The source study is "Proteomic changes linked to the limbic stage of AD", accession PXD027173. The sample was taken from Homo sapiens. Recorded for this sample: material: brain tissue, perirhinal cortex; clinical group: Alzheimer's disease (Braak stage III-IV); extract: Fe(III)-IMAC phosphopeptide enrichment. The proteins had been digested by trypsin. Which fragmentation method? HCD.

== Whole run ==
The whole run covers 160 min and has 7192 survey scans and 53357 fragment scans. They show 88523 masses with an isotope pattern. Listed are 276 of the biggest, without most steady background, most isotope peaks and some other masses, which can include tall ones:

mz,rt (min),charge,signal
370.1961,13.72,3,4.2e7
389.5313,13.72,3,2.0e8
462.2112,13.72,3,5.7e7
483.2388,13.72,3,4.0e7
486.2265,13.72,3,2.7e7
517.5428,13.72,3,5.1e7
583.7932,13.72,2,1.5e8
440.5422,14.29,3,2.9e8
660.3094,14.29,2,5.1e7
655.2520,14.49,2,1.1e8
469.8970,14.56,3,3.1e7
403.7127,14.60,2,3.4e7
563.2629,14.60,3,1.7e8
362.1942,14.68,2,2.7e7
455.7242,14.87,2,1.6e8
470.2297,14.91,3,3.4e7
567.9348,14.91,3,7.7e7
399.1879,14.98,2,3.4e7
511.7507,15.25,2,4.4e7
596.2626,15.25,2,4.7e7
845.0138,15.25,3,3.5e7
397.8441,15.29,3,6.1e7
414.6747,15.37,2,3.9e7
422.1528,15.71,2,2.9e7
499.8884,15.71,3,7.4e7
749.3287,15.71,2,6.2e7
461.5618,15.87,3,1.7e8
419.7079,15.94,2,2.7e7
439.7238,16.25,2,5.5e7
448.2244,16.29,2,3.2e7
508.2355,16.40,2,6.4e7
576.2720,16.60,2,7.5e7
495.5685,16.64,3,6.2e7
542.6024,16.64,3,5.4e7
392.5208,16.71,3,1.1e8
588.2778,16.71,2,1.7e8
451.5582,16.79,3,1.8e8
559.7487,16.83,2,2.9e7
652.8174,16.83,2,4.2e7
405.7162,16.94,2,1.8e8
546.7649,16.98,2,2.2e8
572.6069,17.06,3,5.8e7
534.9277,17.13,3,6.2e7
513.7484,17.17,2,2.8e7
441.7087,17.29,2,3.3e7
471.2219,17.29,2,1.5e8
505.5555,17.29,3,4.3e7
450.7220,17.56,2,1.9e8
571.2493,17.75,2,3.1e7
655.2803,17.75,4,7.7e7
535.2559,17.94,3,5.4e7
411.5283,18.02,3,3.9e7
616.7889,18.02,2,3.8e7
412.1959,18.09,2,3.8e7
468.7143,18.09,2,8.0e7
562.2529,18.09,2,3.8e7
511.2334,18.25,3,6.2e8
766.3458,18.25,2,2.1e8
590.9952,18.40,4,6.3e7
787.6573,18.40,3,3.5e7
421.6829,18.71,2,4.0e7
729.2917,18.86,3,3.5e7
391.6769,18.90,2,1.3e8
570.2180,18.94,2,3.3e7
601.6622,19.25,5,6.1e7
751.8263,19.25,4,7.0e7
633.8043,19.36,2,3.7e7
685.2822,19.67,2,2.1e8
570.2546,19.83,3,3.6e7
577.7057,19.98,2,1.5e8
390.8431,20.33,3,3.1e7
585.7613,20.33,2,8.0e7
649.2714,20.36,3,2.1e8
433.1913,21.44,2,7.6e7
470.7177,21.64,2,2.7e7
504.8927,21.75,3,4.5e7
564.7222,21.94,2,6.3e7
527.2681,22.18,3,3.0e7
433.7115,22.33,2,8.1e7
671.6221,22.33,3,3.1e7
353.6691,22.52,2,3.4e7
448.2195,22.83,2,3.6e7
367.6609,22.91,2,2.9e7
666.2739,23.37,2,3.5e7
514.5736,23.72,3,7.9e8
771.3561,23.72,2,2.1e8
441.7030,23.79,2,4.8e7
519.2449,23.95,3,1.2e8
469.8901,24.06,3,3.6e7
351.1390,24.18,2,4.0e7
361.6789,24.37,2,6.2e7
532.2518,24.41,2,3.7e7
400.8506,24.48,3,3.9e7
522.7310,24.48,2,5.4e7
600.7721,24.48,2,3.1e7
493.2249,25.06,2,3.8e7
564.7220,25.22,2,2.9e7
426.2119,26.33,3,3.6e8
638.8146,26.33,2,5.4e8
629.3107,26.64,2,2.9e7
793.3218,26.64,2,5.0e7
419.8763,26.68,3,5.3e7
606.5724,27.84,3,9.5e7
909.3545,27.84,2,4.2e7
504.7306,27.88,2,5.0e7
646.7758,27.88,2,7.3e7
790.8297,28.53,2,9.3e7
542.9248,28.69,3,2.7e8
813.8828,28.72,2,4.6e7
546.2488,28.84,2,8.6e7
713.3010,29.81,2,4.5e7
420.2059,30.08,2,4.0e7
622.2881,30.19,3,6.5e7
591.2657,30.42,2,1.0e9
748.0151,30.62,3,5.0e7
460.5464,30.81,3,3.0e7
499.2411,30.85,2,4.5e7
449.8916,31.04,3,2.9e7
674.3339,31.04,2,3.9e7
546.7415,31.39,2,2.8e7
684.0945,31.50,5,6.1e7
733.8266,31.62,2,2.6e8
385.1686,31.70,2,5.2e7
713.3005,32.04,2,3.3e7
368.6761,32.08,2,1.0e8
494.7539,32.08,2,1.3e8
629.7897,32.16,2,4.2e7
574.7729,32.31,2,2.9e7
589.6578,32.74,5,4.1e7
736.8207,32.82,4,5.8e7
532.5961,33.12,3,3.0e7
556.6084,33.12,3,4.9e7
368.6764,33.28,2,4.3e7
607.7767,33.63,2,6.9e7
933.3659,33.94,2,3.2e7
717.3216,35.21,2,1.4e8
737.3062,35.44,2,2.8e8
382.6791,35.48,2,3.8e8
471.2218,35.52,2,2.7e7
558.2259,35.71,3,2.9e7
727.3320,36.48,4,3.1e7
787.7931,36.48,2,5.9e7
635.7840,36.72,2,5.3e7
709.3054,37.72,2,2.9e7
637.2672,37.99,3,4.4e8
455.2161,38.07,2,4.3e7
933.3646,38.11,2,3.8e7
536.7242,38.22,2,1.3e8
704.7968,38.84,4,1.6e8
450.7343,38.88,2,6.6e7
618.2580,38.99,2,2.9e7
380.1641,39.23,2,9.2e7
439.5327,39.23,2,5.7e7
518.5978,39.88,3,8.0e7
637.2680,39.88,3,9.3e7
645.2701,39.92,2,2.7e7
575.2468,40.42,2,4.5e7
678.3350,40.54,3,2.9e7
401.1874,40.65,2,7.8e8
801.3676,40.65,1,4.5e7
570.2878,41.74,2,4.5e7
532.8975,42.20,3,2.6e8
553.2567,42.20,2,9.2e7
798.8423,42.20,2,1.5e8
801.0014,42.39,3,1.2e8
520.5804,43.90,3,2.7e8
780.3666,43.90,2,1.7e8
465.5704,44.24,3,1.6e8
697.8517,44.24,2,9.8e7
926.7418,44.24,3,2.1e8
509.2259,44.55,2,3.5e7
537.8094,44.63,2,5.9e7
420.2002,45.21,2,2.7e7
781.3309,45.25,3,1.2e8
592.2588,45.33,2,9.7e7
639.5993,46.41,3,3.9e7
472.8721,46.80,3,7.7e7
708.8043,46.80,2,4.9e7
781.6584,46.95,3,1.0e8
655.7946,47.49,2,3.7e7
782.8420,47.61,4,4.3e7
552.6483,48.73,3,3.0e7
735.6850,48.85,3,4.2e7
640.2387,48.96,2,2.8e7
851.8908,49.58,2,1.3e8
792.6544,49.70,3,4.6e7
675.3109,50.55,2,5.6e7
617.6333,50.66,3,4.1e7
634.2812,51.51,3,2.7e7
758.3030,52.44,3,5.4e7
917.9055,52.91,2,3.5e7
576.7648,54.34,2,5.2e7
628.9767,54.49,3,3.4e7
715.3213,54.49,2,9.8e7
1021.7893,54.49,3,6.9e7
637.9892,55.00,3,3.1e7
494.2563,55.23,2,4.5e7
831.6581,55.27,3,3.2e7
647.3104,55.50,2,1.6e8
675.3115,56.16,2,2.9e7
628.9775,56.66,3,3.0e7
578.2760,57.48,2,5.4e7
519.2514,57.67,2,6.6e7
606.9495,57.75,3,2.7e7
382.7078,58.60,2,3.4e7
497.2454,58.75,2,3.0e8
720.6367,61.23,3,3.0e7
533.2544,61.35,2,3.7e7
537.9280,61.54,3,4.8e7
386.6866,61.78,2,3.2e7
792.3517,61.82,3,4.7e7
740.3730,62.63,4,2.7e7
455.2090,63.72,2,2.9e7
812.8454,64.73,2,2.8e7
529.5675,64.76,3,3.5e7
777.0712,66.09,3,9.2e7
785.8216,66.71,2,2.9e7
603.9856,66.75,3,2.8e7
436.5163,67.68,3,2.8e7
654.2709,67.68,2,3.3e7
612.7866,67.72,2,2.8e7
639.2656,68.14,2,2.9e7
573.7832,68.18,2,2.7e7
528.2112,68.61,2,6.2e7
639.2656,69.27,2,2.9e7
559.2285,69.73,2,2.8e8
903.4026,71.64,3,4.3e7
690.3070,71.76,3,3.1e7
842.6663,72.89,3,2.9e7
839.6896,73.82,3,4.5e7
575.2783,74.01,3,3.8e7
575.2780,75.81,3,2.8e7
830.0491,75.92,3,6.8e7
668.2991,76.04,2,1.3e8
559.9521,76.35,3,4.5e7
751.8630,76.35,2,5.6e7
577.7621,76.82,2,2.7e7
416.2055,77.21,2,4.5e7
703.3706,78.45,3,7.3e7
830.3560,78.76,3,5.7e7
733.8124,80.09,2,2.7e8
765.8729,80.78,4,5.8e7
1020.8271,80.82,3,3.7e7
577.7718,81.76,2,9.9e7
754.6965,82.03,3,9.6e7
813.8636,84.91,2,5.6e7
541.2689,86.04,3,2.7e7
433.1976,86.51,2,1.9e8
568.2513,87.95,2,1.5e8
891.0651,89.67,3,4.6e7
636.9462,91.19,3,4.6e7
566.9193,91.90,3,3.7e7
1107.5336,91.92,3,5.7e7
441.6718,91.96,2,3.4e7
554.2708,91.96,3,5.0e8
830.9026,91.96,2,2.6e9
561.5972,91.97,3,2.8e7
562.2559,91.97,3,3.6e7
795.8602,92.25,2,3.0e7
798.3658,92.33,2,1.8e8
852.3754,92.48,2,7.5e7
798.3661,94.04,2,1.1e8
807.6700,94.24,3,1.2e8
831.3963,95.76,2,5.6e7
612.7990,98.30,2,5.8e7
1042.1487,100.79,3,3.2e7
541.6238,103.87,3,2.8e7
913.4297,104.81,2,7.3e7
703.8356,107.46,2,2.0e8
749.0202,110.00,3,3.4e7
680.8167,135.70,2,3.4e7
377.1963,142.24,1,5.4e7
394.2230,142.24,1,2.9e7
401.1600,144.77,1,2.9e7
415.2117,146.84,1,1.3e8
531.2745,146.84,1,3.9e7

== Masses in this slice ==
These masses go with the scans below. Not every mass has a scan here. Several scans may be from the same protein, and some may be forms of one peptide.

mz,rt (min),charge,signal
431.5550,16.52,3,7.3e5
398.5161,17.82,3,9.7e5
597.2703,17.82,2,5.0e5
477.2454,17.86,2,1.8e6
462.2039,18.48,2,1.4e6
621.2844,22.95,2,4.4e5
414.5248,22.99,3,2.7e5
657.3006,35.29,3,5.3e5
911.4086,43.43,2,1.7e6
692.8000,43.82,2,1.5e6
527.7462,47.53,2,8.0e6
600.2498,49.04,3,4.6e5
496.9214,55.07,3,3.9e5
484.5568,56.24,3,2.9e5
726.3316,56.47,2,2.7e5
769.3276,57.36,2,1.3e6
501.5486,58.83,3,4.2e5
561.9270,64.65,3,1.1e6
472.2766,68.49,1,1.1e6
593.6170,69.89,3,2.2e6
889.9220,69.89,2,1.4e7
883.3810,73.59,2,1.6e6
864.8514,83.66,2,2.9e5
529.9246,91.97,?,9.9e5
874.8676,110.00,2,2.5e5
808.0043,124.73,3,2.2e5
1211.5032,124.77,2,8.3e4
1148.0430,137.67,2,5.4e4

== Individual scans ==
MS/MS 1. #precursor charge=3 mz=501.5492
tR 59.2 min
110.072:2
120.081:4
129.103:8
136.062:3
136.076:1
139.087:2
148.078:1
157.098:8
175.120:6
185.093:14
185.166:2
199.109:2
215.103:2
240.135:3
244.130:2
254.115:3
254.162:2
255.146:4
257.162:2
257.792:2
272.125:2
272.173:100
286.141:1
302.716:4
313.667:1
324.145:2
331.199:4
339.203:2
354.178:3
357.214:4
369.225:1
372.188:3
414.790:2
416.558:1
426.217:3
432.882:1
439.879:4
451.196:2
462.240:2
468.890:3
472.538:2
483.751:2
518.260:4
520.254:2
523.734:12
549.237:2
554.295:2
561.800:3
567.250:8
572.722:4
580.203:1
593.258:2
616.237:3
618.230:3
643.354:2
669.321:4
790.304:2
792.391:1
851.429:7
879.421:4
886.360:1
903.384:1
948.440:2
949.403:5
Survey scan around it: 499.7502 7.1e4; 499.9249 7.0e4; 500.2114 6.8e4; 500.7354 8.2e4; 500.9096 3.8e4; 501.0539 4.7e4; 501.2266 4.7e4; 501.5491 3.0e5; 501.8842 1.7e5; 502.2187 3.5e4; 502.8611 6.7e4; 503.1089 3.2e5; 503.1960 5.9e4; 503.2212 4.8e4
Peptide call: SPS[Phospho]IDS[Phospho]IQKDPR, probability 0.75 / S[Phospho]PSIDS[Phospho]IQKDPR, probability 0.20
Fragment assignments (best match):
| m/z | ion |
|---|---|
| 175.120 | y1 |
| 272.173 | y2 |
| 643.354 | y5 |
| 472.538 | y11³⁺ |
| 185.093 | b2 |
| 580.203 | b5 |
| 616.237 | b10²⁺ |
| 254.162 | y2-H2O |
| 255.146 | y2-NH3 |
| 313.667 | y5-NH3²⁺ |
| 254.115 | b3-H3PO4 |
| 567.250 | b10-H3PO4²⁺ |
| 157.098 | a2 |
| 468.890 | precursor-H3PO4³⁺ |
| 244.130 | KD internal |
| 257.162 | QK internal |
| 372.188 | QKD internal |

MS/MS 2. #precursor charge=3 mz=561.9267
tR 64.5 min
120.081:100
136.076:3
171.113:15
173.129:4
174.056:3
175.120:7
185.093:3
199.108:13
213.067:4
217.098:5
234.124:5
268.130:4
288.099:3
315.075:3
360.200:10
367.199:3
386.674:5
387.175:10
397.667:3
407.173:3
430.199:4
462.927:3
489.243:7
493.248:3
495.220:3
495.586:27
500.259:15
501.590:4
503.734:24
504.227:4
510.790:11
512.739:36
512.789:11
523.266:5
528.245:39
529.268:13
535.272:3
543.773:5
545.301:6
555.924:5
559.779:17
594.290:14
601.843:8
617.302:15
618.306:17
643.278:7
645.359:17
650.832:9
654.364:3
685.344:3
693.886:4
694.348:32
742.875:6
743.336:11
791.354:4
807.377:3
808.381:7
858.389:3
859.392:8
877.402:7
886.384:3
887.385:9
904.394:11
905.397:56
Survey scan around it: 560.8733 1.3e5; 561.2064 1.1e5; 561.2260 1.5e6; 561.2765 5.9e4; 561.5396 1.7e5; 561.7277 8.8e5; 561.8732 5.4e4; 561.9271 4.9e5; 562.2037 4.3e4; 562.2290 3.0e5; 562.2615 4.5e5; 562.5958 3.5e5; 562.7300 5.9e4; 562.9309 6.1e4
Peptide call: TPSIS[Phospho]PVRVS[Phospho]PNNR, probability 0.99
Fragment assignments:
| m/z | ion |
|---|---|
| 175.120 | y1 |
| 500.259 | y4 |
| 559.779 | y9²⁺ |
| 643.278 | y10²⁺ |
| 743.336 | y12²⁺ |
| 528.245 | y13³⁺ |
| 199.108 | b2 |
| 905.397 | y7-NH3 |
| 510.790 | y9-H3PO4²⁺ |
| 594.290 | y10-H3PO4²⁺ |
| 650.832 | y11-H3PO4²⁺ |
| 694.348 | y12-H3PO4²⁺ |
| 742.875 | y13-H3PO4²⁺ |
| 268.130 | b3-H2O |
| 543.773 | b10-H3PO4²⁺ |
| 171.113 | a2 |
| 529.268 | precursor-H3PO4³⁺ |
| 555.924 | precursor-H2O³⁺ |

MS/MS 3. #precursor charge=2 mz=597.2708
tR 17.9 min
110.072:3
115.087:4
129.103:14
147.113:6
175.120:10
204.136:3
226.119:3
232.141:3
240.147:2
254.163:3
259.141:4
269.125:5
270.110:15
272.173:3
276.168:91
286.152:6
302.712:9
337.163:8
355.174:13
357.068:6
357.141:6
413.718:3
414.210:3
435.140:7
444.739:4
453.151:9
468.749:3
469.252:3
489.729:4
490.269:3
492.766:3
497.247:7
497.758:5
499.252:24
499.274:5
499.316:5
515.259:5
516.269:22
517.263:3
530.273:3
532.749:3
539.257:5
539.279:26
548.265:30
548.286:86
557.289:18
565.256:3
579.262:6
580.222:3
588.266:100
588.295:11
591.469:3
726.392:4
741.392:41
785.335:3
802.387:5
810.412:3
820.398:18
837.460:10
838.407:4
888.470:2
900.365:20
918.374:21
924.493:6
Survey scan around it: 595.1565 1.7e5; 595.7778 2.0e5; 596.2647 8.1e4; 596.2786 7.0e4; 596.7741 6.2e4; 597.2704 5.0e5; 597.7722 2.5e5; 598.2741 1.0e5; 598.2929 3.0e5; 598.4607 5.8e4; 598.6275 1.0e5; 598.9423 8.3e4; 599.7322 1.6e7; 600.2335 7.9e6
Peptide call: ERS[Phospho]PGPVDTR, probability 0.99
Fragment assignments:
| m/z | ion |
|---|---|
| 175.120 | y1 |
| 276.168 | y2 |
| 490.269 | y4 |
| 741.392 | y7 |
| 532.749 | y9²⁺ |
| 286.152 | b2 |
| 453.151 | b3 |
| 918.374 | b8 |
| 259.141 | y2-NH3 |
| 810.412 | y8-H3PO4 |
| 269.125 | b2-NH3 |
| 355.174 | b3-H3PO4 |
| 435.140 | b3-H2O |
| 785.335 | b7-H2O |
| 820.398 | b8-H3PO4 |
| 900.365 | b8-H2O |
| 548.286 | precursor-H3PO4²⁺ |
| 588.266 | precursor-H2O²⁺ |

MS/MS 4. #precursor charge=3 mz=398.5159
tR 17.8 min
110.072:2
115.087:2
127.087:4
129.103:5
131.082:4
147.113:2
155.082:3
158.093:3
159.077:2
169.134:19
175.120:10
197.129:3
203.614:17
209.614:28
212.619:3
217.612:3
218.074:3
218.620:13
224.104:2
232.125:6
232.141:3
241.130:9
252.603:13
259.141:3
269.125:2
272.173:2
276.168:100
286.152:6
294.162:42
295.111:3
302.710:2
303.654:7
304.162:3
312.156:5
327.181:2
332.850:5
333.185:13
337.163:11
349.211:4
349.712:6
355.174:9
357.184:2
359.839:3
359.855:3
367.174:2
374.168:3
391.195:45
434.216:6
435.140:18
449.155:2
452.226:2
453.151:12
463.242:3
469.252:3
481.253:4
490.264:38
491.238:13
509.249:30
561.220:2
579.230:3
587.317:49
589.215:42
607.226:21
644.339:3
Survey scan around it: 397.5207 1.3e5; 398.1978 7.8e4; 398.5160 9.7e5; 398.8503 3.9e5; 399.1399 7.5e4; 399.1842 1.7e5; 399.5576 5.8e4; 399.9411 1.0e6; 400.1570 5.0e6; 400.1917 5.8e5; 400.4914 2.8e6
The same neutral mass as scan 3, at another charge and at about the same time. The peaks in common include scan 3's b2, b3, y1, y2 and y4.
Peptide call: ERS[Phospho]PGPVDTR, probability 0.99
Fragment assignments:
| m/z | ion |
|---|---|
| 175.120 | y1 |
| 276.168 | y2 |
| 391.195 | y3 |
| 490.264 | y4 |
| 587.317 | y5 |
| 294.162 | y5²⁺ |
| 644.339 | y6 |
| 286.152 | b2 |
| 453.151 | b3 |
| 607.226 | b5 |
| 158.093 | y1-NH3 |
| 259.141 | y2-NH3 |
| 374.168 | y3-NH3 |
| 269.125 | b2-NH3 |
| 355.174 | b3-H3PO4 |
| 435.140 | b3-H2O |
| 218.074 | b3-H2O²⁺ |
| 452.226 | b4-H3PO4 |
| 509.249 | b5-H3PO4 |
| 589.215 | b5-H2O |
| 295.111 | b5-H2O²⁺ |
| 303.654 | b6-H3PO4²⁺ |
| 579.230 | a5 |
| 127.087 | PG-CO internal |
| 155.082 | PG internal |
| 169.134 | PV-CO internal |
| 197.129 | PV internal |
| 312.156 | PVD internal |

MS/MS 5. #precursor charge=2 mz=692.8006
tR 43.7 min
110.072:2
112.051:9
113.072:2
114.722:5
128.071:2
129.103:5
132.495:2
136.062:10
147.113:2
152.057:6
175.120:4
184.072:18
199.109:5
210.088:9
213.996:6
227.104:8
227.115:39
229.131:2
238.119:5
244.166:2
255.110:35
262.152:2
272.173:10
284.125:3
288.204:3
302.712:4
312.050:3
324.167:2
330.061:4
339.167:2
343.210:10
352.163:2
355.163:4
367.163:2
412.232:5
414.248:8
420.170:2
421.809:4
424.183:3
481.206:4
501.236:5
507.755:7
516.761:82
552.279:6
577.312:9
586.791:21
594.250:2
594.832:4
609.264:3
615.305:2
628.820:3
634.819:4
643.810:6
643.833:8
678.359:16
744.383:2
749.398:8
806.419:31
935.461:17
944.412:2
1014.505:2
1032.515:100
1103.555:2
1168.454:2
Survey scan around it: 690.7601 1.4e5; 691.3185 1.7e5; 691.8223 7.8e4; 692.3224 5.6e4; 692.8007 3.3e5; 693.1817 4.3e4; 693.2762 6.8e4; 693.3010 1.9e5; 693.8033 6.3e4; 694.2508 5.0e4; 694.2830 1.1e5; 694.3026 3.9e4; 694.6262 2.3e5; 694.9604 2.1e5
Peptide call: GGS[Phospho]APEGATYAAPR, probability 0.99
Fragment assignments:
| m/z | ion |
|---|---|
| 175.120 | y1 |
| 272.173 | y2 |
| 343.210 | y3 |
| 414.248 | y4 |
| 577.312 | y5 |
| 678.359 | y6 |
| 749.398 | y7 |
| 806.419 | y8 |
| 935.461 | y9 |
| 1032.515 | y10 |
| 516.761 | y10²⁺ |
| 1103.555 | y11 |
| 552.279 | y11²⁺ |
| 1014.505 | y10-H2O |
| 507.755 | y10-H2O²⁺ |
| 586.791 | y12-H3PO4²⁺ |
| 615.305 | y13-H3PO4²⁺ |
| 184.072 | b3-H3PO4 |
| 255.110 | b4-H3PO4 |
| 352.163 | b5-H3PO4 |
| 481.206 | b6-H3PO4 |
| 609.264 | b8-H3PO4 |
| 944.412 | b11-H3PO4 |
| 643.810 | precursor-H3PO4²⁺ |
| 199.109 | PE-CO internal |
| 227.104 | PE internal |
| 284.125 | PEG internal |
| 355.163 | APEG internal |

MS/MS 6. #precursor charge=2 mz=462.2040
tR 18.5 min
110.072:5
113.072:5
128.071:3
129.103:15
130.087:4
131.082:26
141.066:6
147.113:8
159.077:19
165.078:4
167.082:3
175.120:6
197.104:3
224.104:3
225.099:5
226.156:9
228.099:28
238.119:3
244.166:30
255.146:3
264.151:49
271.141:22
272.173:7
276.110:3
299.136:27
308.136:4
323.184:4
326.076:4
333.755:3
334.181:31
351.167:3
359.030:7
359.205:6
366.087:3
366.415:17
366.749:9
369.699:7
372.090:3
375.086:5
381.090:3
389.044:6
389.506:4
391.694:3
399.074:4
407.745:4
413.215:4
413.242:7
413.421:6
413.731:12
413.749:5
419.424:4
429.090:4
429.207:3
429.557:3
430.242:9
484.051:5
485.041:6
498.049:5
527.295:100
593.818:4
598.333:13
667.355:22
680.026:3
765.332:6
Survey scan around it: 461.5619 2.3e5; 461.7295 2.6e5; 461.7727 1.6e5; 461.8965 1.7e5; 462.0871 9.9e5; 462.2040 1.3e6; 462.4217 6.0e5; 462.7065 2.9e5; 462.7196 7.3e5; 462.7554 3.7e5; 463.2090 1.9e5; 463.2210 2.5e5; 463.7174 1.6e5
Peptide call: SAS[Phospho]APASPR, probability 0.99
Fragment assignments:
| m/z | ion |
|---|---|
| 175.120 | y1 |
| 272.173 | y2 |
| 359.205 | y3 |
| 430.242 | y4 |
| 527.295 | y5 |
| 264.151 | y5²⁺ |
| 598.333 | y6 |
| 765.332 | y7 |
| 159.077 | b2 |
| 326.076 | b3 |
| 255.146 | y2-NH3 |
| 667.355 | y7-H3PO4 |
| 334.181 | y7-H3PO4²⁺ |
| 369.699 | y8-H3PO4²⁺ |
| 141.066 | b2-H2O |
| 228.099 | b3-H3PO4 |
| 299.136 | b4-H3PO4 |
| 131.082 | a2 |
| 413.215 | precursor-H3PO4²⁺ |

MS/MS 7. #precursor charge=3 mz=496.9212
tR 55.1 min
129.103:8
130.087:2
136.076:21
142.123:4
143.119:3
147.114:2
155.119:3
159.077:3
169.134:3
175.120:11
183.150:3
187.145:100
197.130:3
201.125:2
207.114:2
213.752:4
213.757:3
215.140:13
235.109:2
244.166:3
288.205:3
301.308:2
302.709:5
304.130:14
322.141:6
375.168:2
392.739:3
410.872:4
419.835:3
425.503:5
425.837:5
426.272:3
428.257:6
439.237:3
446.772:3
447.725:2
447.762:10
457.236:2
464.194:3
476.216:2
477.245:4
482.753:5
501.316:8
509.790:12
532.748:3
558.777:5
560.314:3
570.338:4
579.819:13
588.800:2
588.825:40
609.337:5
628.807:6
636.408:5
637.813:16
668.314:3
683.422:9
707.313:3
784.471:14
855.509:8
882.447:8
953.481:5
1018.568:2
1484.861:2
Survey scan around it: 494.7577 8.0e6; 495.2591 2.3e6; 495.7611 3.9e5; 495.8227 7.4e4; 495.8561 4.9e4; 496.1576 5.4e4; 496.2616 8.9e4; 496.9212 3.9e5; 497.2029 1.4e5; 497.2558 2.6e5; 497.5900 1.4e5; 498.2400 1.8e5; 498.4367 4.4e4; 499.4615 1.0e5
Peptide call: TIGTYATLS[Phospho]PTKR, probability 0.99
Fragment assignments:
| m/z | ion |
|---|---|
| 175.120 | y1 |
| 501.316 | y4 |
| 668.314 | y5 |
| 882.447 | y7 |
| 953.481 | y8 |
| 477.245 | y8²⁺ |
| 558.777 | y9²⁺ |
| 637.813 | y11²⁺ |
| 215.140 | b2 |
| 570.338 | y5-H3PO4 |
| 683.422 | y6-H3PO4 |
| 784.471 | y7-H3PO4 |
| 392.739 | y7-H3PO4²⁺ |
| 855.509 | y8-H3PO4 |
| 428.257 | y8-H3PO4²⁺ |
| 1018.568 | y9-H3PO4 |
| 509.790 | y9-H3PO4²⁺ |
| 560.314 | y10-H3PO4²⁺ |
| 588.825 | y11-H3PO4²⁺ |
| 628.807 | y11-H2O²⁺ |
| 197.130 | b2-H2O |
| 187.145 | a2 |
| 244.166 | a3 |
| 159.077 | GT internal |
| 207.114 | YA-CO internal |
| 235.109 | YA internal |
| 304.130 | GTY-H2O internal |
| 322.141 | GTY internal |
| 136.076 | imm Y |

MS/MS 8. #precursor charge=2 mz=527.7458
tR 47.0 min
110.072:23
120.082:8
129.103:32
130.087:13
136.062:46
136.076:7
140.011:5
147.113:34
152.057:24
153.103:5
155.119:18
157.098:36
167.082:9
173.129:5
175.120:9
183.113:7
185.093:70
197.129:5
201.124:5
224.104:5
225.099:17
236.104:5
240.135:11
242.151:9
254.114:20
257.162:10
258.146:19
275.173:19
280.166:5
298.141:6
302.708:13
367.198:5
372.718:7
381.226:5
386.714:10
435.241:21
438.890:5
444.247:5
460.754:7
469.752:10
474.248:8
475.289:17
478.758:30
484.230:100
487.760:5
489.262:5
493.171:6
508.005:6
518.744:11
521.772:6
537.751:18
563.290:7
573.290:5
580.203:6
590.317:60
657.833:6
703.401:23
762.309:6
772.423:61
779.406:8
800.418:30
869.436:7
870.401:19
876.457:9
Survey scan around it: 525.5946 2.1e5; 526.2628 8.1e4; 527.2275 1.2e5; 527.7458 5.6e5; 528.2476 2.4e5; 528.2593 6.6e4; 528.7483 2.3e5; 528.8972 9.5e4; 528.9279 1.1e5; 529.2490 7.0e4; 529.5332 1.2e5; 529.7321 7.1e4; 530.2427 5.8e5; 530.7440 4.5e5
Peptide call: SPS[Phospho]IDSIQK, probability 0.99
Fragment assignments:
| m/z | ion |
|---|---|
| 147.113 | y1 |
| 275.173 | y2 |
| 475.289 | y4 |
| 590.317 | y5 |
| 703.401 | y6 |
| 870.401 | y7 |
| 484.230 | y8²⁺ |
| 185.093 | b2 |
| 580.203 | b5 |
| 129.103 | y1-H2O |
| 130.087 | y1-NH3 |
| 257.162 | y2-H2O |
| 258.146 | y2-NH3 |
| 573.290 | y5-NH3 |
| 772.423 | y7-H3PO4 |
| 386.714 | y7-H3PO4²⁺ |
| 435.241 | y8-H3PO4²⁺ |
| 167.082 | b2-H2O |
| 254.114 | b3-H3PO4 |
| 367.198 | b4-H3PO4 |
| 762.309 | b7-H2O |
| 157.098 | a2 |
| 478.758 | precursor-H3PO4²⁺ |
| 518.744 | precursor-H2O²⁺ |
| 173.129 | SI-CO internal |
| 183.113 | SI-H2O internal |
| 201.124 | SI internal |
| 242.151 | IQ internal |
| 493.171 | PS[Phospho]ID internal |

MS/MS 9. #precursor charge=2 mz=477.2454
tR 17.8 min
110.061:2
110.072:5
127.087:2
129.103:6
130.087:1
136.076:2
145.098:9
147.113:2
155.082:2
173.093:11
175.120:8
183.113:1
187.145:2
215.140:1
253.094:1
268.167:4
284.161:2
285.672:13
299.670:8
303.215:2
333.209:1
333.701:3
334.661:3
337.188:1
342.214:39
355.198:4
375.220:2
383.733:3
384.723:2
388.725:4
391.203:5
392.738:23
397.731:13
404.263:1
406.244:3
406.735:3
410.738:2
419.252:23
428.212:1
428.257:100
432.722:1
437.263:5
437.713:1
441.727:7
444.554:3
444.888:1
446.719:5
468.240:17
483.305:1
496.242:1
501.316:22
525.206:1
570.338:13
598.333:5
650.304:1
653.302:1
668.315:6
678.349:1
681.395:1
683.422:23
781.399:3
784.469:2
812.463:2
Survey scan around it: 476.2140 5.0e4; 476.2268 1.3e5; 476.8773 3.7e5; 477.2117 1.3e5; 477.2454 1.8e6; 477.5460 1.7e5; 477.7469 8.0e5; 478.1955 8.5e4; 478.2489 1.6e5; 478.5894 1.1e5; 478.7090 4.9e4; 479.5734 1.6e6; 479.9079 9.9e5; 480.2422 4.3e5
Compared with scan 7, this peptide measures about 535.27 Da lighter. The peaks in common include that scan's y1, y4 and y5.
Peptide call: ATLS[Phospho]PTKR, probability 0.99
Fragment assignments:
| m/z | ion |
|---|---|
| 175.120 | y1 |
| 303.215 | y2 |
| 404.263 | y3 |
| 501.316 | y4 |
| 668.315 | y5 |
| 334.661 | y5²⁺ |
| 781.399 | y6 |
| 391.203 | y6²⁺ |
| 441.727 | y7²⁺ |
| 173.093 | b2 |
| 483.305 | y4-H2O |
| 570.338 | y5-H3PO4 |
| 650.304 | y5-H2O |
| 285.672 | y5-H3PO4²⁺ |
| 683.422 | y6-H3PO4 |
| 342.214 | y6-H3PO4²⁺ |
| 784.469 | y7-H3PO4 |
| 392.738 | y7-H3PO4²⁺ |
| 432.722 | y7-H2O²⁺ |
| 155.082 | b2-H2O |
| 268.167 | b3-H2O |
| 355.198 | b4-H3PO4 |
| 681.395 | b7-H3PO4 |
| 145.098 | a2 |
| 428.257 | precursor-H3PO4²⁺ |
| 468.240 | precursor-H2O²⁺ |
| 187.145 | TL-CO internal |
| 215.140 | TL internal |

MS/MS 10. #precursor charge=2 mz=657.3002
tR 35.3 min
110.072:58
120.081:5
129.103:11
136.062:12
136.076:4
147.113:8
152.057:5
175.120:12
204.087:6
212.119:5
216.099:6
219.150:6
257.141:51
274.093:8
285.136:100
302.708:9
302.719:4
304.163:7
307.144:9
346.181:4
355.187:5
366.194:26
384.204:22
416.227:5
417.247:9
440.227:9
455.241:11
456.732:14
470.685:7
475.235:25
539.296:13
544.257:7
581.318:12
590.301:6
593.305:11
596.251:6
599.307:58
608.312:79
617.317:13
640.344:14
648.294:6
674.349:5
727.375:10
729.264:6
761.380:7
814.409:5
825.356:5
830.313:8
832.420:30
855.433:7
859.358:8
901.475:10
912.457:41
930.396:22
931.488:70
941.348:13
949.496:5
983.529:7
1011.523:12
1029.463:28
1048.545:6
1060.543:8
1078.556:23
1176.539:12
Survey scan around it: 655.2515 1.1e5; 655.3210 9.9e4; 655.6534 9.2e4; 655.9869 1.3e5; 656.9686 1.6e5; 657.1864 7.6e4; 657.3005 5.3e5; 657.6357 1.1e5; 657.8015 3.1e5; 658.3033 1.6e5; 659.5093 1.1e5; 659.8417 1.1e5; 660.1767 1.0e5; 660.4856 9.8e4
Peptide call: HFVASSS[Phospho]TIER, probability 0.35 / HFVASS[Phospho]STIER, probability 0.30 / HFVASSST[Phospho]IER, probability 0.20 / HFVAS[Phospho]SSTIER, probability 0.05
Fragment assignments (best match):
| m/z | ion |
|---|---|
| 175.120 | y1 |
| 304.163 | y2 |
| 417.247 | y3 |
| 859.358 | y7 |
| 930.396 | y8 |
| 1029.463 | y9 |
| 1176.539 | y10 |
| 285.136 | b2 |
| 384.204 | b3 |
| 455.241 | b4 |
| 674.349 | y6-H3PO4 |
| 761.380 | y7-H3PO4 |
| 832.420 | y8-H3PO4 |
| 931.488 | y9-H3PO4 |
| 1078.556 | y10-H3PO4 |
| 366.194 | b3-H2O |
| 912.457 | b9-H3PO4 |
| 456.732 | b9-H3PO4²⁺ |
| 257.141 | a2 |
| 608.312 | precursor-H3PO4²⁺ |
| 648.294 | precursor-H2O²⁺ |
| 110.072 | imm H |
| 120.081 | imm F |

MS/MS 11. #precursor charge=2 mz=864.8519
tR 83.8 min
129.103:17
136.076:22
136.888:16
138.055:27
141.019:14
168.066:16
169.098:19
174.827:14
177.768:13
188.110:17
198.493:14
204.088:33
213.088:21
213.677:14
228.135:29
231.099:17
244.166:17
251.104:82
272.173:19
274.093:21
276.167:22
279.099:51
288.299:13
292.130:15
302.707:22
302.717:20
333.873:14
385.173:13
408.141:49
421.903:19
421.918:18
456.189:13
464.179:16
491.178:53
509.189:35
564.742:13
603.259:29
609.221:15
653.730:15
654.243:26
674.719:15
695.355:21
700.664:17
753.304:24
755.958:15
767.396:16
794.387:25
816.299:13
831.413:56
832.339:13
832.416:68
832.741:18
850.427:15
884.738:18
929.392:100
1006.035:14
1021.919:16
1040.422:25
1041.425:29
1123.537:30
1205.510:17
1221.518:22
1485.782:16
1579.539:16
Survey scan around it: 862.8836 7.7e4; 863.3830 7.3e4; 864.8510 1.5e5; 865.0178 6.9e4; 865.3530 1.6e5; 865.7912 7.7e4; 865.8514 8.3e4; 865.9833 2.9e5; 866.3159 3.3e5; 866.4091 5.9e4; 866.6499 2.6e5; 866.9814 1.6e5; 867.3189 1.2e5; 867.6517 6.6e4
Peptide call: DYETYQPFQNS[Phospho]TR, probability 0.95
Fragment assignments:
| m/z | ion |
|---|---|
| 276.167 | y2 |
| 832.339 | y6 |
| 929.392 | y7 |
| 279.099 | b2 |
| 408.141 | b3 |
| 509.189 | b4 |
| 831.413 | y7-H3PO4 |
| 456.189 | y7-H2O²⁺ |
| 1040.422 | y8-NH3 |
| 491.178 | b4-H2O |
| 654.243 | b5-H2O |
| 251.104 | a2 |
| 136.076 | imm Y |
| 1041.425 | y8-NH3 iso1 |

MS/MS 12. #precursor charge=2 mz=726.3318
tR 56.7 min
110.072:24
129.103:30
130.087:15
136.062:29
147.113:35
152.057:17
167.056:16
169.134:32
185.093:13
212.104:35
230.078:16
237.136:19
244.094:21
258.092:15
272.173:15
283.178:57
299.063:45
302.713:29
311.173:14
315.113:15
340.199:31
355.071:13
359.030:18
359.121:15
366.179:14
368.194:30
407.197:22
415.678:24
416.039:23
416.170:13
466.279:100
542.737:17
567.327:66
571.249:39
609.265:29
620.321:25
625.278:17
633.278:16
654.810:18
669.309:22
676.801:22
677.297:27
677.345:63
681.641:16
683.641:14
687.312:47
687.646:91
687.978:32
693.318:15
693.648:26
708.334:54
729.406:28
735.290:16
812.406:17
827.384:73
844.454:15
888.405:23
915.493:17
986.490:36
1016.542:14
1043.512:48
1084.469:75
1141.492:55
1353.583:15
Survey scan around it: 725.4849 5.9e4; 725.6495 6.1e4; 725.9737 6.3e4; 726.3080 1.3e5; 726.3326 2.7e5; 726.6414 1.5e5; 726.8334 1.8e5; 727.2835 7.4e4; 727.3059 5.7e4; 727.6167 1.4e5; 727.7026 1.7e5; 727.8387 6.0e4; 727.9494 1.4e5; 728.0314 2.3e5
Peptide call: GGPVGPC[Carbamidomethyl]PPS[Phospho]PPPR, probability 0.99
Fragment assignments:
| m/z | ion |
|---|---|
| 272.173 | y2 |
| 466.279 | y4 |
| 633.278 | y5 |
| 827.384 | y7 |
| 1084.469 | y9 |
| 542.737 | y9²⁺ |
| 1141.492 | y10 |
| 571.249 | y10²⁺ |
| 669.309 | y12²⁺ |
| 212.104 | b3 |
| 311.173 | b4 |
| 368.194 | b5 |
| 625.278 | b7 |
| 729.406 | y7-H3PO4 |
| 986.490 | y9-H3PO4 |
| 1043.512 | y10-H3PO4 |
| 620.321 | y12-H3PO4²⁺ |
| 888.405 | b10-H3PO4 |
| 283.178 | a4 |
| 340.199 | a5 |
| 677.345 | precursor-H3PO4²⁺ |
| 315.113 | GPC[Carbamidomethyl] internal |

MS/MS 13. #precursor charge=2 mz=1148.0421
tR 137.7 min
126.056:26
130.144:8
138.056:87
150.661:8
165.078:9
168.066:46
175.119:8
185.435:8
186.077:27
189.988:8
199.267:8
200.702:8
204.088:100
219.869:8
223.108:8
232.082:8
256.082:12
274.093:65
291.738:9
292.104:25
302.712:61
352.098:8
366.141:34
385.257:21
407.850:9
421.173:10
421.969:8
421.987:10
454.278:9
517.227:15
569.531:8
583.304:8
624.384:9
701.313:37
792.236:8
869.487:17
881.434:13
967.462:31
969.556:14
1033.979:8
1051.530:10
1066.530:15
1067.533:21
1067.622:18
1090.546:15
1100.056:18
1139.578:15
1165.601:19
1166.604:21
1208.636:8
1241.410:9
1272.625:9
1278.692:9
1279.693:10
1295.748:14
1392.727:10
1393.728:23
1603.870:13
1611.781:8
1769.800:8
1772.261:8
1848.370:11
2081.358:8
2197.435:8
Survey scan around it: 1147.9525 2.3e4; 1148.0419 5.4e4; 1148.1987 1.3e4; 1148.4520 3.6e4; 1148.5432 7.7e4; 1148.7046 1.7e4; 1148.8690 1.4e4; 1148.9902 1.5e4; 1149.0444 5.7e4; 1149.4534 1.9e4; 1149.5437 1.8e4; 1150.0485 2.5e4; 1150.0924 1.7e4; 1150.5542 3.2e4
Peptide call: S[Phospho]YSTSSPINIVVSSAGLS[Phospho]PIR, probability 0.60 / SYSTSS[Phospho]PINIVVSSAGLS[Phospho]PIR, probability 0.15 / SYS[Phospho]TSSPINIVVSSAGLS[Phospho]PIR, probability 0.10 / SYSTS[Phospho]SPINIVVSSAGLS[Phospho]PIR, probability 0.10
Fragment assignments (best match):
| m/z | ion |
|---|---|
| 175.119 | y1 |
| 385.257 | y3 |
| 967.462 | y9 |
| 1066.530 | y10 |
| 1165.601 | y11 |
| 583.304 | y11²⁺ |
| 1278.692 | y12 |
| 1392.727 | y13 |
| 454.278 | y4-H3PO4 |
| 624.384 | y6-H3PO4 |
| 869.487 | y9-H3PO4 |
| 1067.622 | y11-H3PO4 |
| 421.173 | b4-H3PO4 |
| 1166.604 | y11 iso1 |
| 1279.693 | y12 iso1 |

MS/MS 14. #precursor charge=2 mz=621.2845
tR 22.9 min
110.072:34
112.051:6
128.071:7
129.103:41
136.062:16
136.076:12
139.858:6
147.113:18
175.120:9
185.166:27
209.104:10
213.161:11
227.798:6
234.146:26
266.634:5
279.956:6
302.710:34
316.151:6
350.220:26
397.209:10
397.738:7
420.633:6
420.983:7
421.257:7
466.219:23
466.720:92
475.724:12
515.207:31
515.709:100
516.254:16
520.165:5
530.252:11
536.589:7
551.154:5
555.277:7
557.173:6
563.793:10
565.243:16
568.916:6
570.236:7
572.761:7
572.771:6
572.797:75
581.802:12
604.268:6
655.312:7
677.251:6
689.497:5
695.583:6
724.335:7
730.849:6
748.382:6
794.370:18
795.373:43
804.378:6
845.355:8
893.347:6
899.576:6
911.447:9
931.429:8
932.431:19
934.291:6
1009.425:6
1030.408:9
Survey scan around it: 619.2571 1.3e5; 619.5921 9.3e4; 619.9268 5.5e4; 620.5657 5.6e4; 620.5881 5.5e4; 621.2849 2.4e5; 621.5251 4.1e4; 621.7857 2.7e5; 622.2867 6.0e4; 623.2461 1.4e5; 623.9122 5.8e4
Peptide call: LVHAS[Phospho]EQYSK, probability 0.99
Fragment assignments:
| m/z | ion |
|---|---|
| 147.113 | y1 |
| 234.146 | y2 |
| 397.209 | y3 |
| 515.207 | y8²⁺ |
| 213.161 | b2 |
| 350.220 | b3 |
| 421.257 | b4 |
| 845.355 | b7 |
| 129.103 | y1-H2O |
| 794.370 | y7-H3PO4 |
| 931.429 | y8-H3PO4 |
| 466.219 | y8-H3PO4²⁺ |
| 185.166 | a2 |
| 110.072 | imm H |
| 136.076 | imm Y |

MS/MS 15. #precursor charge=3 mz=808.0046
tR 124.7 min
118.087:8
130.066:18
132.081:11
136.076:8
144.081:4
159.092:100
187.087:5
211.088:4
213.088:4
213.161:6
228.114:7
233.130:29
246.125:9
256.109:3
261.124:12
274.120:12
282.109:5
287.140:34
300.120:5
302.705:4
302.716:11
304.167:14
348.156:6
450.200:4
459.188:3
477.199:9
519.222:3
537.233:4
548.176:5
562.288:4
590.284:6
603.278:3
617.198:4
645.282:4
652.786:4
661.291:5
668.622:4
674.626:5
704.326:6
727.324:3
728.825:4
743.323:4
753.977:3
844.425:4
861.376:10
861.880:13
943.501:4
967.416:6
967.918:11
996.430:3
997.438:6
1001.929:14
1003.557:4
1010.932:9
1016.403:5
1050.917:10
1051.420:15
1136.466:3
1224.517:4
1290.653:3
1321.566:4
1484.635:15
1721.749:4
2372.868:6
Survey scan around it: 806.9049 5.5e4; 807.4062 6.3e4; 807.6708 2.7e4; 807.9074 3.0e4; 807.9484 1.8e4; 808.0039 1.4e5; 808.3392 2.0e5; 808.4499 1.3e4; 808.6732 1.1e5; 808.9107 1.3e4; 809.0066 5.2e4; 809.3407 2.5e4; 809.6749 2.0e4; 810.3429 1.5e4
Peptide call: PYSELNYETSHYPAS[Phospho]PDSWV, probability 0.99
Fragment assignments:
| m/z | ion |
|---|---|
| 118.087 | y1 |
| 304.167 | y2 |
| 603.278 | y5 |
| 261.124 | b2 |
| 348.156 | b3 |
| 477.199 | b4 |
| 590.284 | b5 |
| 704.326 | b6 |
| 996.430 | b8 |
| 1321.566 | b11 |
| 661.291 | b11²⁺ |
| 1484.635 | b12 |
| 1016.403 | b17²⁺ |
| 459.188 | b4-H2O |
| 1721.749 | b15-H3PO4 |
| 861.376 | b15-H3PO4²⁺ |
| 967.416 | b17-H3PO4²⁺ |
| 1010.932 | b18-H3PO4²⁺ |
| 1050.917 | b18-H2O²⁺ |
| 233.130 | a2 |
| 562.288 | a5 |
| 213.088 | PD internal |
| 246.125 | SW-CO internal |
| 256.109 | SW-H2O internal |
| 274.120 | SW internal |
| 282.109 | PDS-H2O internal |
| 300.120 | PDS internal |
| 548.176 | PAS[Phospho]PD internal |
| 136.076 | imm Y |
| 159.092 | imm W |
| 861.880 | b15-H3PO4²⁺ iso1 |
| 967.918 | b17-H3PO4²⁺ iso1 |
| 1051.420 | b18-H2O²⁺ iso1 |

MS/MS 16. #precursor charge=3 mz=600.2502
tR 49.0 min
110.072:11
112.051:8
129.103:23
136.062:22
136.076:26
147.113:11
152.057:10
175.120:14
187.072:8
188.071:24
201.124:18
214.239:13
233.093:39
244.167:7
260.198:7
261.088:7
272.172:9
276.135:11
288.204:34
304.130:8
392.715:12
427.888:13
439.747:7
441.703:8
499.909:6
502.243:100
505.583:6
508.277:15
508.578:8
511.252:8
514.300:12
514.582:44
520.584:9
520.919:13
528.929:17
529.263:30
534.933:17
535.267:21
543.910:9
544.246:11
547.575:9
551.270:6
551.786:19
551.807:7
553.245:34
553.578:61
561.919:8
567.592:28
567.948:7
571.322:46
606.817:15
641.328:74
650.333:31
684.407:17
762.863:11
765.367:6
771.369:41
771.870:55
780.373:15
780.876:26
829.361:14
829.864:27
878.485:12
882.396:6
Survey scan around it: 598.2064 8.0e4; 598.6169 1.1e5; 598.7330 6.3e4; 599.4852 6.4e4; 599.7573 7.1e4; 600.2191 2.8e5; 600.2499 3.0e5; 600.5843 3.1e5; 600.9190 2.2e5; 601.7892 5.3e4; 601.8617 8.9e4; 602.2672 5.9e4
Peptide call: AS[Phospho]YSS[Phospho]QHGHLGPELR, probability 0.90
Fragment assignments:
| m/z | ion |
|---|---|
| 175.120 | y1 |
| 288.204 | y2 |
| 514.300 | y4 |
| 571.322 | y5 |
| 684.407 | y6 |
| 878.485 | y8 |
| 439.747 | y8²⁺ |
| 508.277 | y9²⁺ |
| 606.817 | y11-H3PO4²⁺ |
| 650.333 | y12-H3PO4²⁺ |
| 304.130 | b3-H3PO4 |
| 567.592 | precursor-H3PO4³⁺ |
| 110.072 | imm H |
| 136.076 | imm Y |

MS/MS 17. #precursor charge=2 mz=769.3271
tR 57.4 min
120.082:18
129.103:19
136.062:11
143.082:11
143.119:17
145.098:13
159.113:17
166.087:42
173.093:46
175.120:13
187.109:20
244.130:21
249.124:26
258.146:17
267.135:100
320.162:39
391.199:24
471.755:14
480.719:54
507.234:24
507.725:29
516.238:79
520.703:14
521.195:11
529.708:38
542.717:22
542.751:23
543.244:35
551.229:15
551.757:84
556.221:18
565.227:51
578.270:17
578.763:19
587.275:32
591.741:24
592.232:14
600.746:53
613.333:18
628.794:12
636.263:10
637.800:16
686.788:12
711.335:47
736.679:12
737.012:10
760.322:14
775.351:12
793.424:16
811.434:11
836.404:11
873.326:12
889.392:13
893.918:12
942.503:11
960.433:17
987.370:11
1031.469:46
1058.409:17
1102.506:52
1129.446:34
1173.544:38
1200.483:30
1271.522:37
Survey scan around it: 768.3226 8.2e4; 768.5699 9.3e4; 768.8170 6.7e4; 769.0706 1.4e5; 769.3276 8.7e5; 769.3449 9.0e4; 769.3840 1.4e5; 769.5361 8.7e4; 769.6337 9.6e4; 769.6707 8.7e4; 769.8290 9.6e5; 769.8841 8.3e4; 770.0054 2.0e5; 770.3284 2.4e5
Peptide call: TGS[Phospho]QHGPQNAAAATF, probability 0.50 / T[Phospho]GSQHGPQNAAAATF, probability 0.45
Fragment assignments (best match):
| m/z | ion |
|---|---|
| 166.087 | y1 |
| 267.135 | y2 |
| 873.326 | b8 |
| 987.370 | b9 |
| 1058.409 | b10 |
| 529.708 | b10²⁺ |
| 1129.446 | b11 |
| 565.227 | b11²⁺ |
| 1200.483 | b12 |
| 600.746 | b12²⁺ |
| 1271.522 | b13 |
| 636.263 | b13²⁺ |
| 686.788 | b14²⁺ |
| 249.124 | y2-H2O |
| 320.162 | y3-H2O |
| 391.199 | y4-H2O |
| 775.351 | b8-H3PO4 |
| 889.392 | b9-H3PO4 |
| 960.433 | b10-H3PO4 |
| 480.719 | b10-H3PO4²⁺ |
| 520.703 | b10-H2O²⁺ |
| 521.195 | b10-NH3²⁺ |
| 1031.469 | b11-H3PO4 |
| 516.238 | b11-H3PO4²⁺ |
| 556.221 | b11-H2O²⁺ |
| 1102.506 | b12-H3PO4 |
| 551.757 | b12-H3PO4²⁺ |
| 591.741 | b12-H2O²⁺ |
| 592.232 | b12-NH3²⁺ |
| 1173.544 | b13-H3PO4 |
| 587.275 | b13-H3PO4²⁺ |
| 637.800 | b14-H3PO4²⁺ |
| 760.322 | precursor-H2O²⁺ |
| 143.082 | AA internal |
| 145.098 | AT-CO internal |
| 173.093 | AT internal |
| 244.130 | AAT internal |
| 120.082 | imm F |

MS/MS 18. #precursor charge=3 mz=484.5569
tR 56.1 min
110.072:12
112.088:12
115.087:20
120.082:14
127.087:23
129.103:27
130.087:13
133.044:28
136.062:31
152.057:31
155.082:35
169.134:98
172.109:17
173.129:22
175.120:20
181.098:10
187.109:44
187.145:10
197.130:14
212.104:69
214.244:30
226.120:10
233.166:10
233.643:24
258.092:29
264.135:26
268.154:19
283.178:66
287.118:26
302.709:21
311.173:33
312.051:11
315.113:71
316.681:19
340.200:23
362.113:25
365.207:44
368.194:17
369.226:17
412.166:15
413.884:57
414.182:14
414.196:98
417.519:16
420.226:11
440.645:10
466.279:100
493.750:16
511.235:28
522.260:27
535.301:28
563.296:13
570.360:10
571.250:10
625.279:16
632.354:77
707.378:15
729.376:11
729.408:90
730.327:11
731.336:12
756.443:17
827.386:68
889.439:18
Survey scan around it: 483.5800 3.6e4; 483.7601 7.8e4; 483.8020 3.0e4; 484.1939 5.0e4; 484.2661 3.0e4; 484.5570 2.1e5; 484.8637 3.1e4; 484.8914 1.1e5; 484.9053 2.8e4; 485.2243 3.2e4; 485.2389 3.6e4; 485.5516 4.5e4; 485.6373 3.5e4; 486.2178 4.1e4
Same neutral mass as scan 12, at another charge. The peaks in common include that scan's b3, b4, b5, b7, y4, y7 and y10²⁺.
Peptide call: GGPVGPC[Carbamidomethyl]PPS[Phospho]PPPR, probability 0.99
Fragment assignments:
| m/z | ion |
|---|---|
| 175.120 | y1 |
| 369.226 | y3 |
| 466.279 | y4 |
| 233.643 | y4²⁺ |
| 730.327 | y6 |
| 827.386 | y7 |
| 414.196 | y7²⁺ |
| 571.250 | y10²⁺ |
| 212.104 | b3 |
| 311.173 | b4 |
| 368.194 | b5 |
| 625.279 | b7 |
| 535.301 | y5-H3PO4 |
| 268.154 | y5-H3PO4²⁺ |
| 632.354 | y6-H3PO4 |
| 316.681 | y6-H3PO4²⁺ |
| 729.408 | y7-H3PO4 |
| 365.207 | y7-H3PO4²⁺ |
| 889.439 | y8-H3PO4 |
| 493.750 | y9-H3PO4²⁺ |
| 522.260 | y10-H3PO4²⁺ |
| 283.178 | a4 |
| 340.200 | a5 |
| 127.087 | GP-CO internal |
| 155.082 | GP internal |
| 169.134 | PV-CO internal |
| 197.130 | PV internal |
| 258.092 | PC[Carbamidomethyl] internal |
| 315.113 | GPC[Carbamidomethyl] internal |
| 362.113 | PPS[Phospho] internal |
| 412.166 | GPC[Carbamidomethyl]P internal |
| 414.182 | VGPC[Carbamidomethyl] internal |
| 511.235 | PVGPC[Carbamidomethyl] internal |
| 112.088 | imm R-NH3 |
| 133.044 | imm C(cam) |

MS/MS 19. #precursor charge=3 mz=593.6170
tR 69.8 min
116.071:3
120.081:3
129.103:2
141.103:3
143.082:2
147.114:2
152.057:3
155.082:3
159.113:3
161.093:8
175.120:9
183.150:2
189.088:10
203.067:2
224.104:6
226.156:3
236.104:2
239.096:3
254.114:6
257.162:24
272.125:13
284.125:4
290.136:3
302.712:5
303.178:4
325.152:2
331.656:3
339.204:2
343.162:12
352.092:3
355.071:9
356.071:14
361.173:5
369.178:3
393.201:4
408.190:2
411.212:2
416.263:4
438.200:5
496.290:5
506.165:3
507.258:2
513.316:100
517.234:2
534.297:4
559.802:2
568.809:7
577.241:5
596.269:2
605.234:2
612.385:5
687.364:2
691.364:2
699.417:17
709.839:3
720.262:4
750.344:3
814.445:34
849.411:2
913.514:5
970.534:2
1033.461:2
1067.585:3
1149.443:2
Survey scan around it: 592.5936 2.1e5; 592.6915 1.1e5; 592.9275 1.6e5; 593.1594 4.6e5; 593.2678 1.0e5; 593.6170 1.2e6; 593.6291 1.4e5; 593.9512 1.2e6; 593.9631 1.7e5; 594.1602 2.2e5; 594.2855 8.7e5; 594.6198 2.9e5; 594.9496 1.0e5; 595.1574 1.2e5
Peptide call: TSTAPSS[Phospho]PGVDSVPLQR, probability 0.95
Fragment assignments:
| m/z | ion |
|---|---|
| 175.120 | y1 |
| 303.178 | y2 |
| 416.263 | y3 |
| 513.316 | y4 |
| 257.162 | y4²⁺ |
| 612.385 | y5 |
| 699.417 | y6 |
| 814.445 | y7 |
| 913.514 | y8 |
| 970.534 | y9 |
| 1067.585 | y10 |
| 534.297 | y10²⁺ |
| 709.839 | y13²⁺ |
| 189.088 | b2 |
| 290.136 | b3 |
| 361.173 | b4 |
| 496.290 | y4-NH3 |
| 568.809 | y11-H3PO4²⁺ |
| 272.125 | b3-H2O |
| 343.162 | b4-H2O |
| 1149.443 | b12-H2O |
| 161.093 | a2 |
| 155.082 | PG internal |
| 203.067 | DS internal |
| 339.204 | PLQ internal |
| 352.092 | PSS[Phospho] internal |
| 369.178 | PGVD internal |
| 506.165 | PSS[Phospho]PG internal |
| 605.234 | PSS[Phospho]PGV internal |

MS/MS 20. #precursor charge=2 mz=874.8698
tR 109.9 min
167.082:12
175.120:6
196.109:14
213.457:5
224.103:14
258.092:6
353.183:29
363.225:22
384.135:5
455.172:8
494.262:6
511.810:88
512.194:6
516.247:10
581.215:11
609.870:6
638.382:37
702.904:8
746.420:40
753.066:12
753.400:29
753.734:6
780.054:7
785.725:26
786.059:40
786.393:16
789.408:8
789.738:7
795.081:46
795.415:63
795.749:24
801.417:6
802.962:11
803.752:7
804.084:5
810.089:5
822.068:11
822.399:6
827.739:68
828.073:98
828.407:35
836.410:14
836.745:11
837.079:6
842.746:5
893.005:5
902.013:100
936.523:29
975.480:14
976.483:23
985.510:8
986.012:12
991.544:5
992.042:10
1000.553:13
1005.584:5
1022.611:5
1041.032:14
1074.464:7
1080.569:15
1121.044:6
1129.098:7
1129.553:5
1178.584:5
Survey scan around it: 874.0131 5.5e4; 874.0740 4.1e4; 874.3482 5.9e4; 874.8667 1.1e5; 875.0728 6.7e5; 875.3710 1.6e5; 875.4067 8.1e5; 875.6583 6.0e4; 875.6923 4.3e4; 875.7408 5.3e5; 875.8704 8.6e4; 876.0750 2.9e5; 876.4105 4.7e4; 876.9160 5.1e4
Peptide call: [Gln->pyro-Glu]-QLQYC[Carbamidomethyl]PSVES[Phospho]PYSK, probability 0.80 / [Gln->pyro-Glu]-QLQYC[Carbamidomethyl]PS[Phospho]VESPYSK, probability 0.05
Fragment assignments (best match):
| m/z | ion |
|---|---|
| 494.262 | y4 |
| 353.183 | b3 |
| 516.247 | b4 |
| 975.480 | y9-H3PO4 |

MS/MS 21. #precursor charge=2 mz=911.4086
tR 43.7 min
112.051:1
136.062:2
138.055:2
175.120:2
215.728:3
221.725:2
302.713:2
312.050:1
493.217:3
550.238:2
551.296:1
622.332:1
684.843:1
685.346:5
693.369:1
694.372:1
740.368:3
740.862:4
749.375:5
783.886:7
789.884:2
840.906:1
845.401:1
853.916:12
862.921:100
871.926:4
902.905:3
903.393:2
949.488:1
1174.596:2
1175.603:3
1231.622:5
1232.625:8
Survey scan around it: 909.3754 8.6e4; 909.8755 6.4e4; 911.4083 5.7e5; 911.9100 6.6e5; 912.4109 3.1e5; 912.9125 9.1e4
Peptide call: T[Phospho]GSQHGPQNAAAATFQR, probability 0.60 / TGS[Phospho]QHGPQNAAAATFQR, probability 0.40
Fragment assignments (best match):
| m/z | ion |
|---|---|
| 175.120 | y1 |
| 551.296 | y4 |
| 622.332 | y5 |
| 693.369 | y6 |
| 949.488 | y9 |
| 1174.596 | y11 |
| 1231.622 | y12 |
| 684.843 | y13²⁺ |
| 493.217 | b5-H3PO4 |
| 550.238 | b6-H3PO4 |

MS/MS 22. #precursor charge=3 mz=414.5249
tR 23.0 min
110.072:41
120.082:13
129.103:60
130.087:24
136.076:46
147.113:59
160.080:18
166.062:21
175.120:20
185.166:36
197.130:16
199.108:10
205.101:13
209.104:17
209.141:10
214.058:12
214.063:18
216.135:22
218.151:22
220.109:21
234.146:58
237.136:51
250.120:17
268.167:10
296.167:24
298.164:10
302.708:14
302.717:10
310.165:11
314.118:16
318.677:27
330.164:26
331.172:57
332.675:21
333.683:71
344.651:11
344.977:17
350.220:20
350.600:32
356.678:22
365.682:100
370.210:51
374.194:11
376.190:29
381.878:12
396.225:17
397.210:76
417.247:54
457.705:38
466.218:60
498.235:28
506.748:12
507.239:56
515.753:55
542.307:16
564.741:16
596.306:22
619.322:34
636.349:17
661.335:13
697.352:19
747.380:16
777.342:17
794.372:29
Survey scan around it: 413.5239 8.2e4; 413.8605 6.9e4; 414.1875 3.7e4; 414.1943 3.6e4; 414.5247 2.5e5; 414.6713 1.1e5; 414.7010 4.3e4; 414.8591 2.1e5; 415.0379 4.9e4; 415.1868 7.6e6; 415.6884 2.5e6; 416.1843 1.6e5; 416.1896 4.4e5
The same neutral mass as scan 14, in a different charge state and at about the same time. Shared peaks include scan 14's b3, y1, y2 and y3.
Peptide call: LVHAS[Phospho]EQYSK, probability 0.99
Fragment assignments:
| m/z | ion |
|---|---|
| 147.113 | y1 |
| 234.146 | y2 |
| 397.210 | y3 |
| 199.108 | y3²⁺ |
| 564.741 | y9²⁺ |
| 350.220 | b3 |
| 129.103 | y1-H2O |
| 130.087 | y1-NH3 |
| 216.135 | y2-H2O |
| 794.372 | y7-H3PO4 |
| 466.218 | y8-H3PO4²⁺ |
| 515.753 | y9-H3PO4²⁺ |
| 619.322 | b6-H3PO4 |
| 310.165 | b6-H3PO4²⁺ |
| 747.380 | b7-H3PO4 |
| 374.194 | b7-H3PO4²⁺ |
| 185.166 | a2 |
| 110.072 | imm H |
| 136.076 | imm Y |

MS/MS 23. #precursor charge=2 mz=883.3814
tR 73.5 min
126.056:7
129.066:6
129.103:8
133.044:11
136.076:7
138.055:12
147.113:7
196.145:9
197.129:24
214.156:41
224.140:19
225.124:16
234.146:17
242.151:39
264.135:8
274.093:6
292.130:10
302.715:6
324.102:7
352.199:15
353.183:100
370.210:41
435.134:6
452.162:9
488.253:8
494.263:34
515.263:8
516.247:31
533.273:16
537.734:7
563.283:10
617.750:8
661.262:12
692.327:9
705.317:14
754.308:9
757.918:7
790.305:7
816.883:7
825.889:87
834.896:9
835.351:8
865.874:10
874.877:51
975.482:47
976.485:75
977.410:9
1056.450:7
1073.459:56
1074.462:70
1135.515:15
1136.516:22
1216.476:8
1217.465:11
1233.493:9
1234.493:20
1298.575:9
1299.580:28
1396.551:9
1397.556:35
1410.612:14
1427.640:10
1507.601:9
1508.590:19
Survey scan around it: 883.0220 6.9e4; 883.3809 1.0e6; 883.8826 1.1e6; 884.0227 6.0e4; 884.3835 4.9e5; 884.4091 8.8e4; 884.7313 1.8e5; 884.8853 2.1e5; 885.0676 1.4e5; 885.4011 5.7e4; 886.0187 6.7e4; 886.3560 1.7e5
Peptide call: QLQYC[Carbamidomethyl]PSVES[Phospho]PYSK, probability 0.99
Fragment assignments:
| m/z | ion |
|---|---|
| 147.113 | y1 |
| 234.146 | y2 |
| 494.263 | y4 |
| 661.262 | y5 |
| 790.305 | y6 |
| 1073.459 | y9 |
| 1233.493 | y10 |
| 1396.551 | y11 |
| 242.151 | b2 |
| 370.210 | b3 |
| 533.273 | b4 |
| 129.103 | y1-H2O |
| 563.283 | y5-H3PO4 |
| 692.327 | y6-H3PO4 |
| 975.482 | y9-H3PO4 |
| 1135.515 | y10-H3PO4 |
| 1298.575 | y11-H3PO4 |
| 224.140 | b2-H2O |
| 225.124 | b2-NH3 |
| 352.199 | b3-H2O |
| 353.183 | b3-NH3 |
| 515.263 | b4-H2O |
| 516.247 | b4-NH3 |
| 214.156 | a2 |
| 264.135 | QY-CO internal |
| 292.130 | QY internal |
| 324.102 | YC[Carbamidomethyl] internal |
| 452.162 | QYC[Carbamidomethyl] internal |
| 133.044 | imm C(cam) |
| 136.076 | imm Y |
| 1074.462 | y9 iso1 |

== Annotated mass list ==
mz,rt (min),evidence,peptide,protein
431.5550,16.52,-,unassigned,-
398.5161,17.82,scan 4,ERS[Phospho]PGPVDTR,CBARP
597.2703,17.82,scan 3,ERS[Phospho]PGPVDTR,CBARP
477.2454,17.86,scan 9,ATLS[Phospho]PTKR,CTNND2
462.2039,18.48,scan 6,SAS[Phospho]APASPR,CTNND2
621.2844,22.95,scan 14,LVHAS[Phospho]EQYSK,CTNND2
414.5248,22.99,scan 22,LVHAS[Phospho]EQYSK,CTNND2
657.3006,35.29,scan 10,HFVASSS[Phospho]TIER (site uncertain),CTNND2
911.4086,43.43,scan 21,T[Phospho]GSQHGPQNAAAATFQR (site uncertain),CTNND2
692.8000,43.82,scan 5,GGS[Phospho]APEGATYAAPR,CTNND2
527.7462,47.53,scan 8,SPS[Phospho]IDSIQK,CTNND2 (or a close relative)
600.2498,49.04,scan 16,AS[Phospho]YSS[Phospho]QHGHLGPELR,CTNND2
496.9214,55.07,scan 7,TIGTYATLS[Phospho]PTKR,CTNND2
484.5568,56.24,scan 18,GGPVGPC[Carbamidomethyl]PPS[Phospho]PPPR,CBARP
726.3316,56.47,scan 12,GGPVGPC[Carbamidomethyl]PPS[Phospho]PPPR,CBARP
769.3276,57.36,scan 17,TGS[Phospho]QHGPQNAAAATF (site uncertain),CTNND2
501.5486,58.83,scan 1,SPS[Phospho]IDS[Phospho]IQKDPR (site uncertain),CTNND2 (or a close relative)
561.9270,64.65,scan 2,TPSIS[Phospho]PVRVS[Phospho]PNNR,CTNND2
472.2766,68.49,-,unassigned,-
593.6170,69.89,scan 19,TSTAPSS[Phospho]PGVDSVPLQR,CTNND2
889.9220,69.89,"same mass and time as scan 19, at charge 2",TSTAPSS[Phospho]PGVDSVPLQR,CTNND2
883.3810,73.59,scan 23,QLQYC[Carbamidomethyl]PSVES[Phospho]PYSK,CTNND2
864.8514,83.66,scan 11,DYETYQPFQNS[Phospho]TR,CTNND2
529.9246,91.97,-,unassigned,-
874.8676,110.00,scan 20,[Gln->pyro-Glu]-QLQYC[Carbamidomethyl]PSVES[Phospho]PYSK (site uncertain),CTNND2
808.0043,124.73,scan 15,PYSELNYETSHYPAS[Phospho]PDSWV,CTNND2
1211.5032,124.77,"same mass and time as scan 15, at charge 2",PYSELNYETSHYPAS[Phospho]PDSWV,CTNND2
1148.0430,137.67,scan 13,S[Phospho]YSTSSPINIVVSSAGLS[Phospho]PIR (site uncertain),CTNND2

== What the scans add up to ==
- Scans 1, 2, 5, 6, 7, 8, 9, 10, 11, 13, 14, 15, 16, 17, 19, 20, 21, 22 and 23: 17 peptides of Catenin delta-2 (CTNND2, Q9UQB3). These scans cover residues 283-296, 310-330, 352-374, 397-411, 455-488, 505-518, 532-543, 1035-1045, 1056-1078, 1153-1165 and 1206-1225 of its 1225 residues. 2 of the peptides could also come from a close relative.
- Scans 3, 4, 12 and 18: 2 peptides of Isoform 2 of Voltage-dependent calcium channel beta subunit-associated regulatory protein (CBARP, Q8N350-4). These scans cover residues 395-408 and 412-421 of its 453 residues.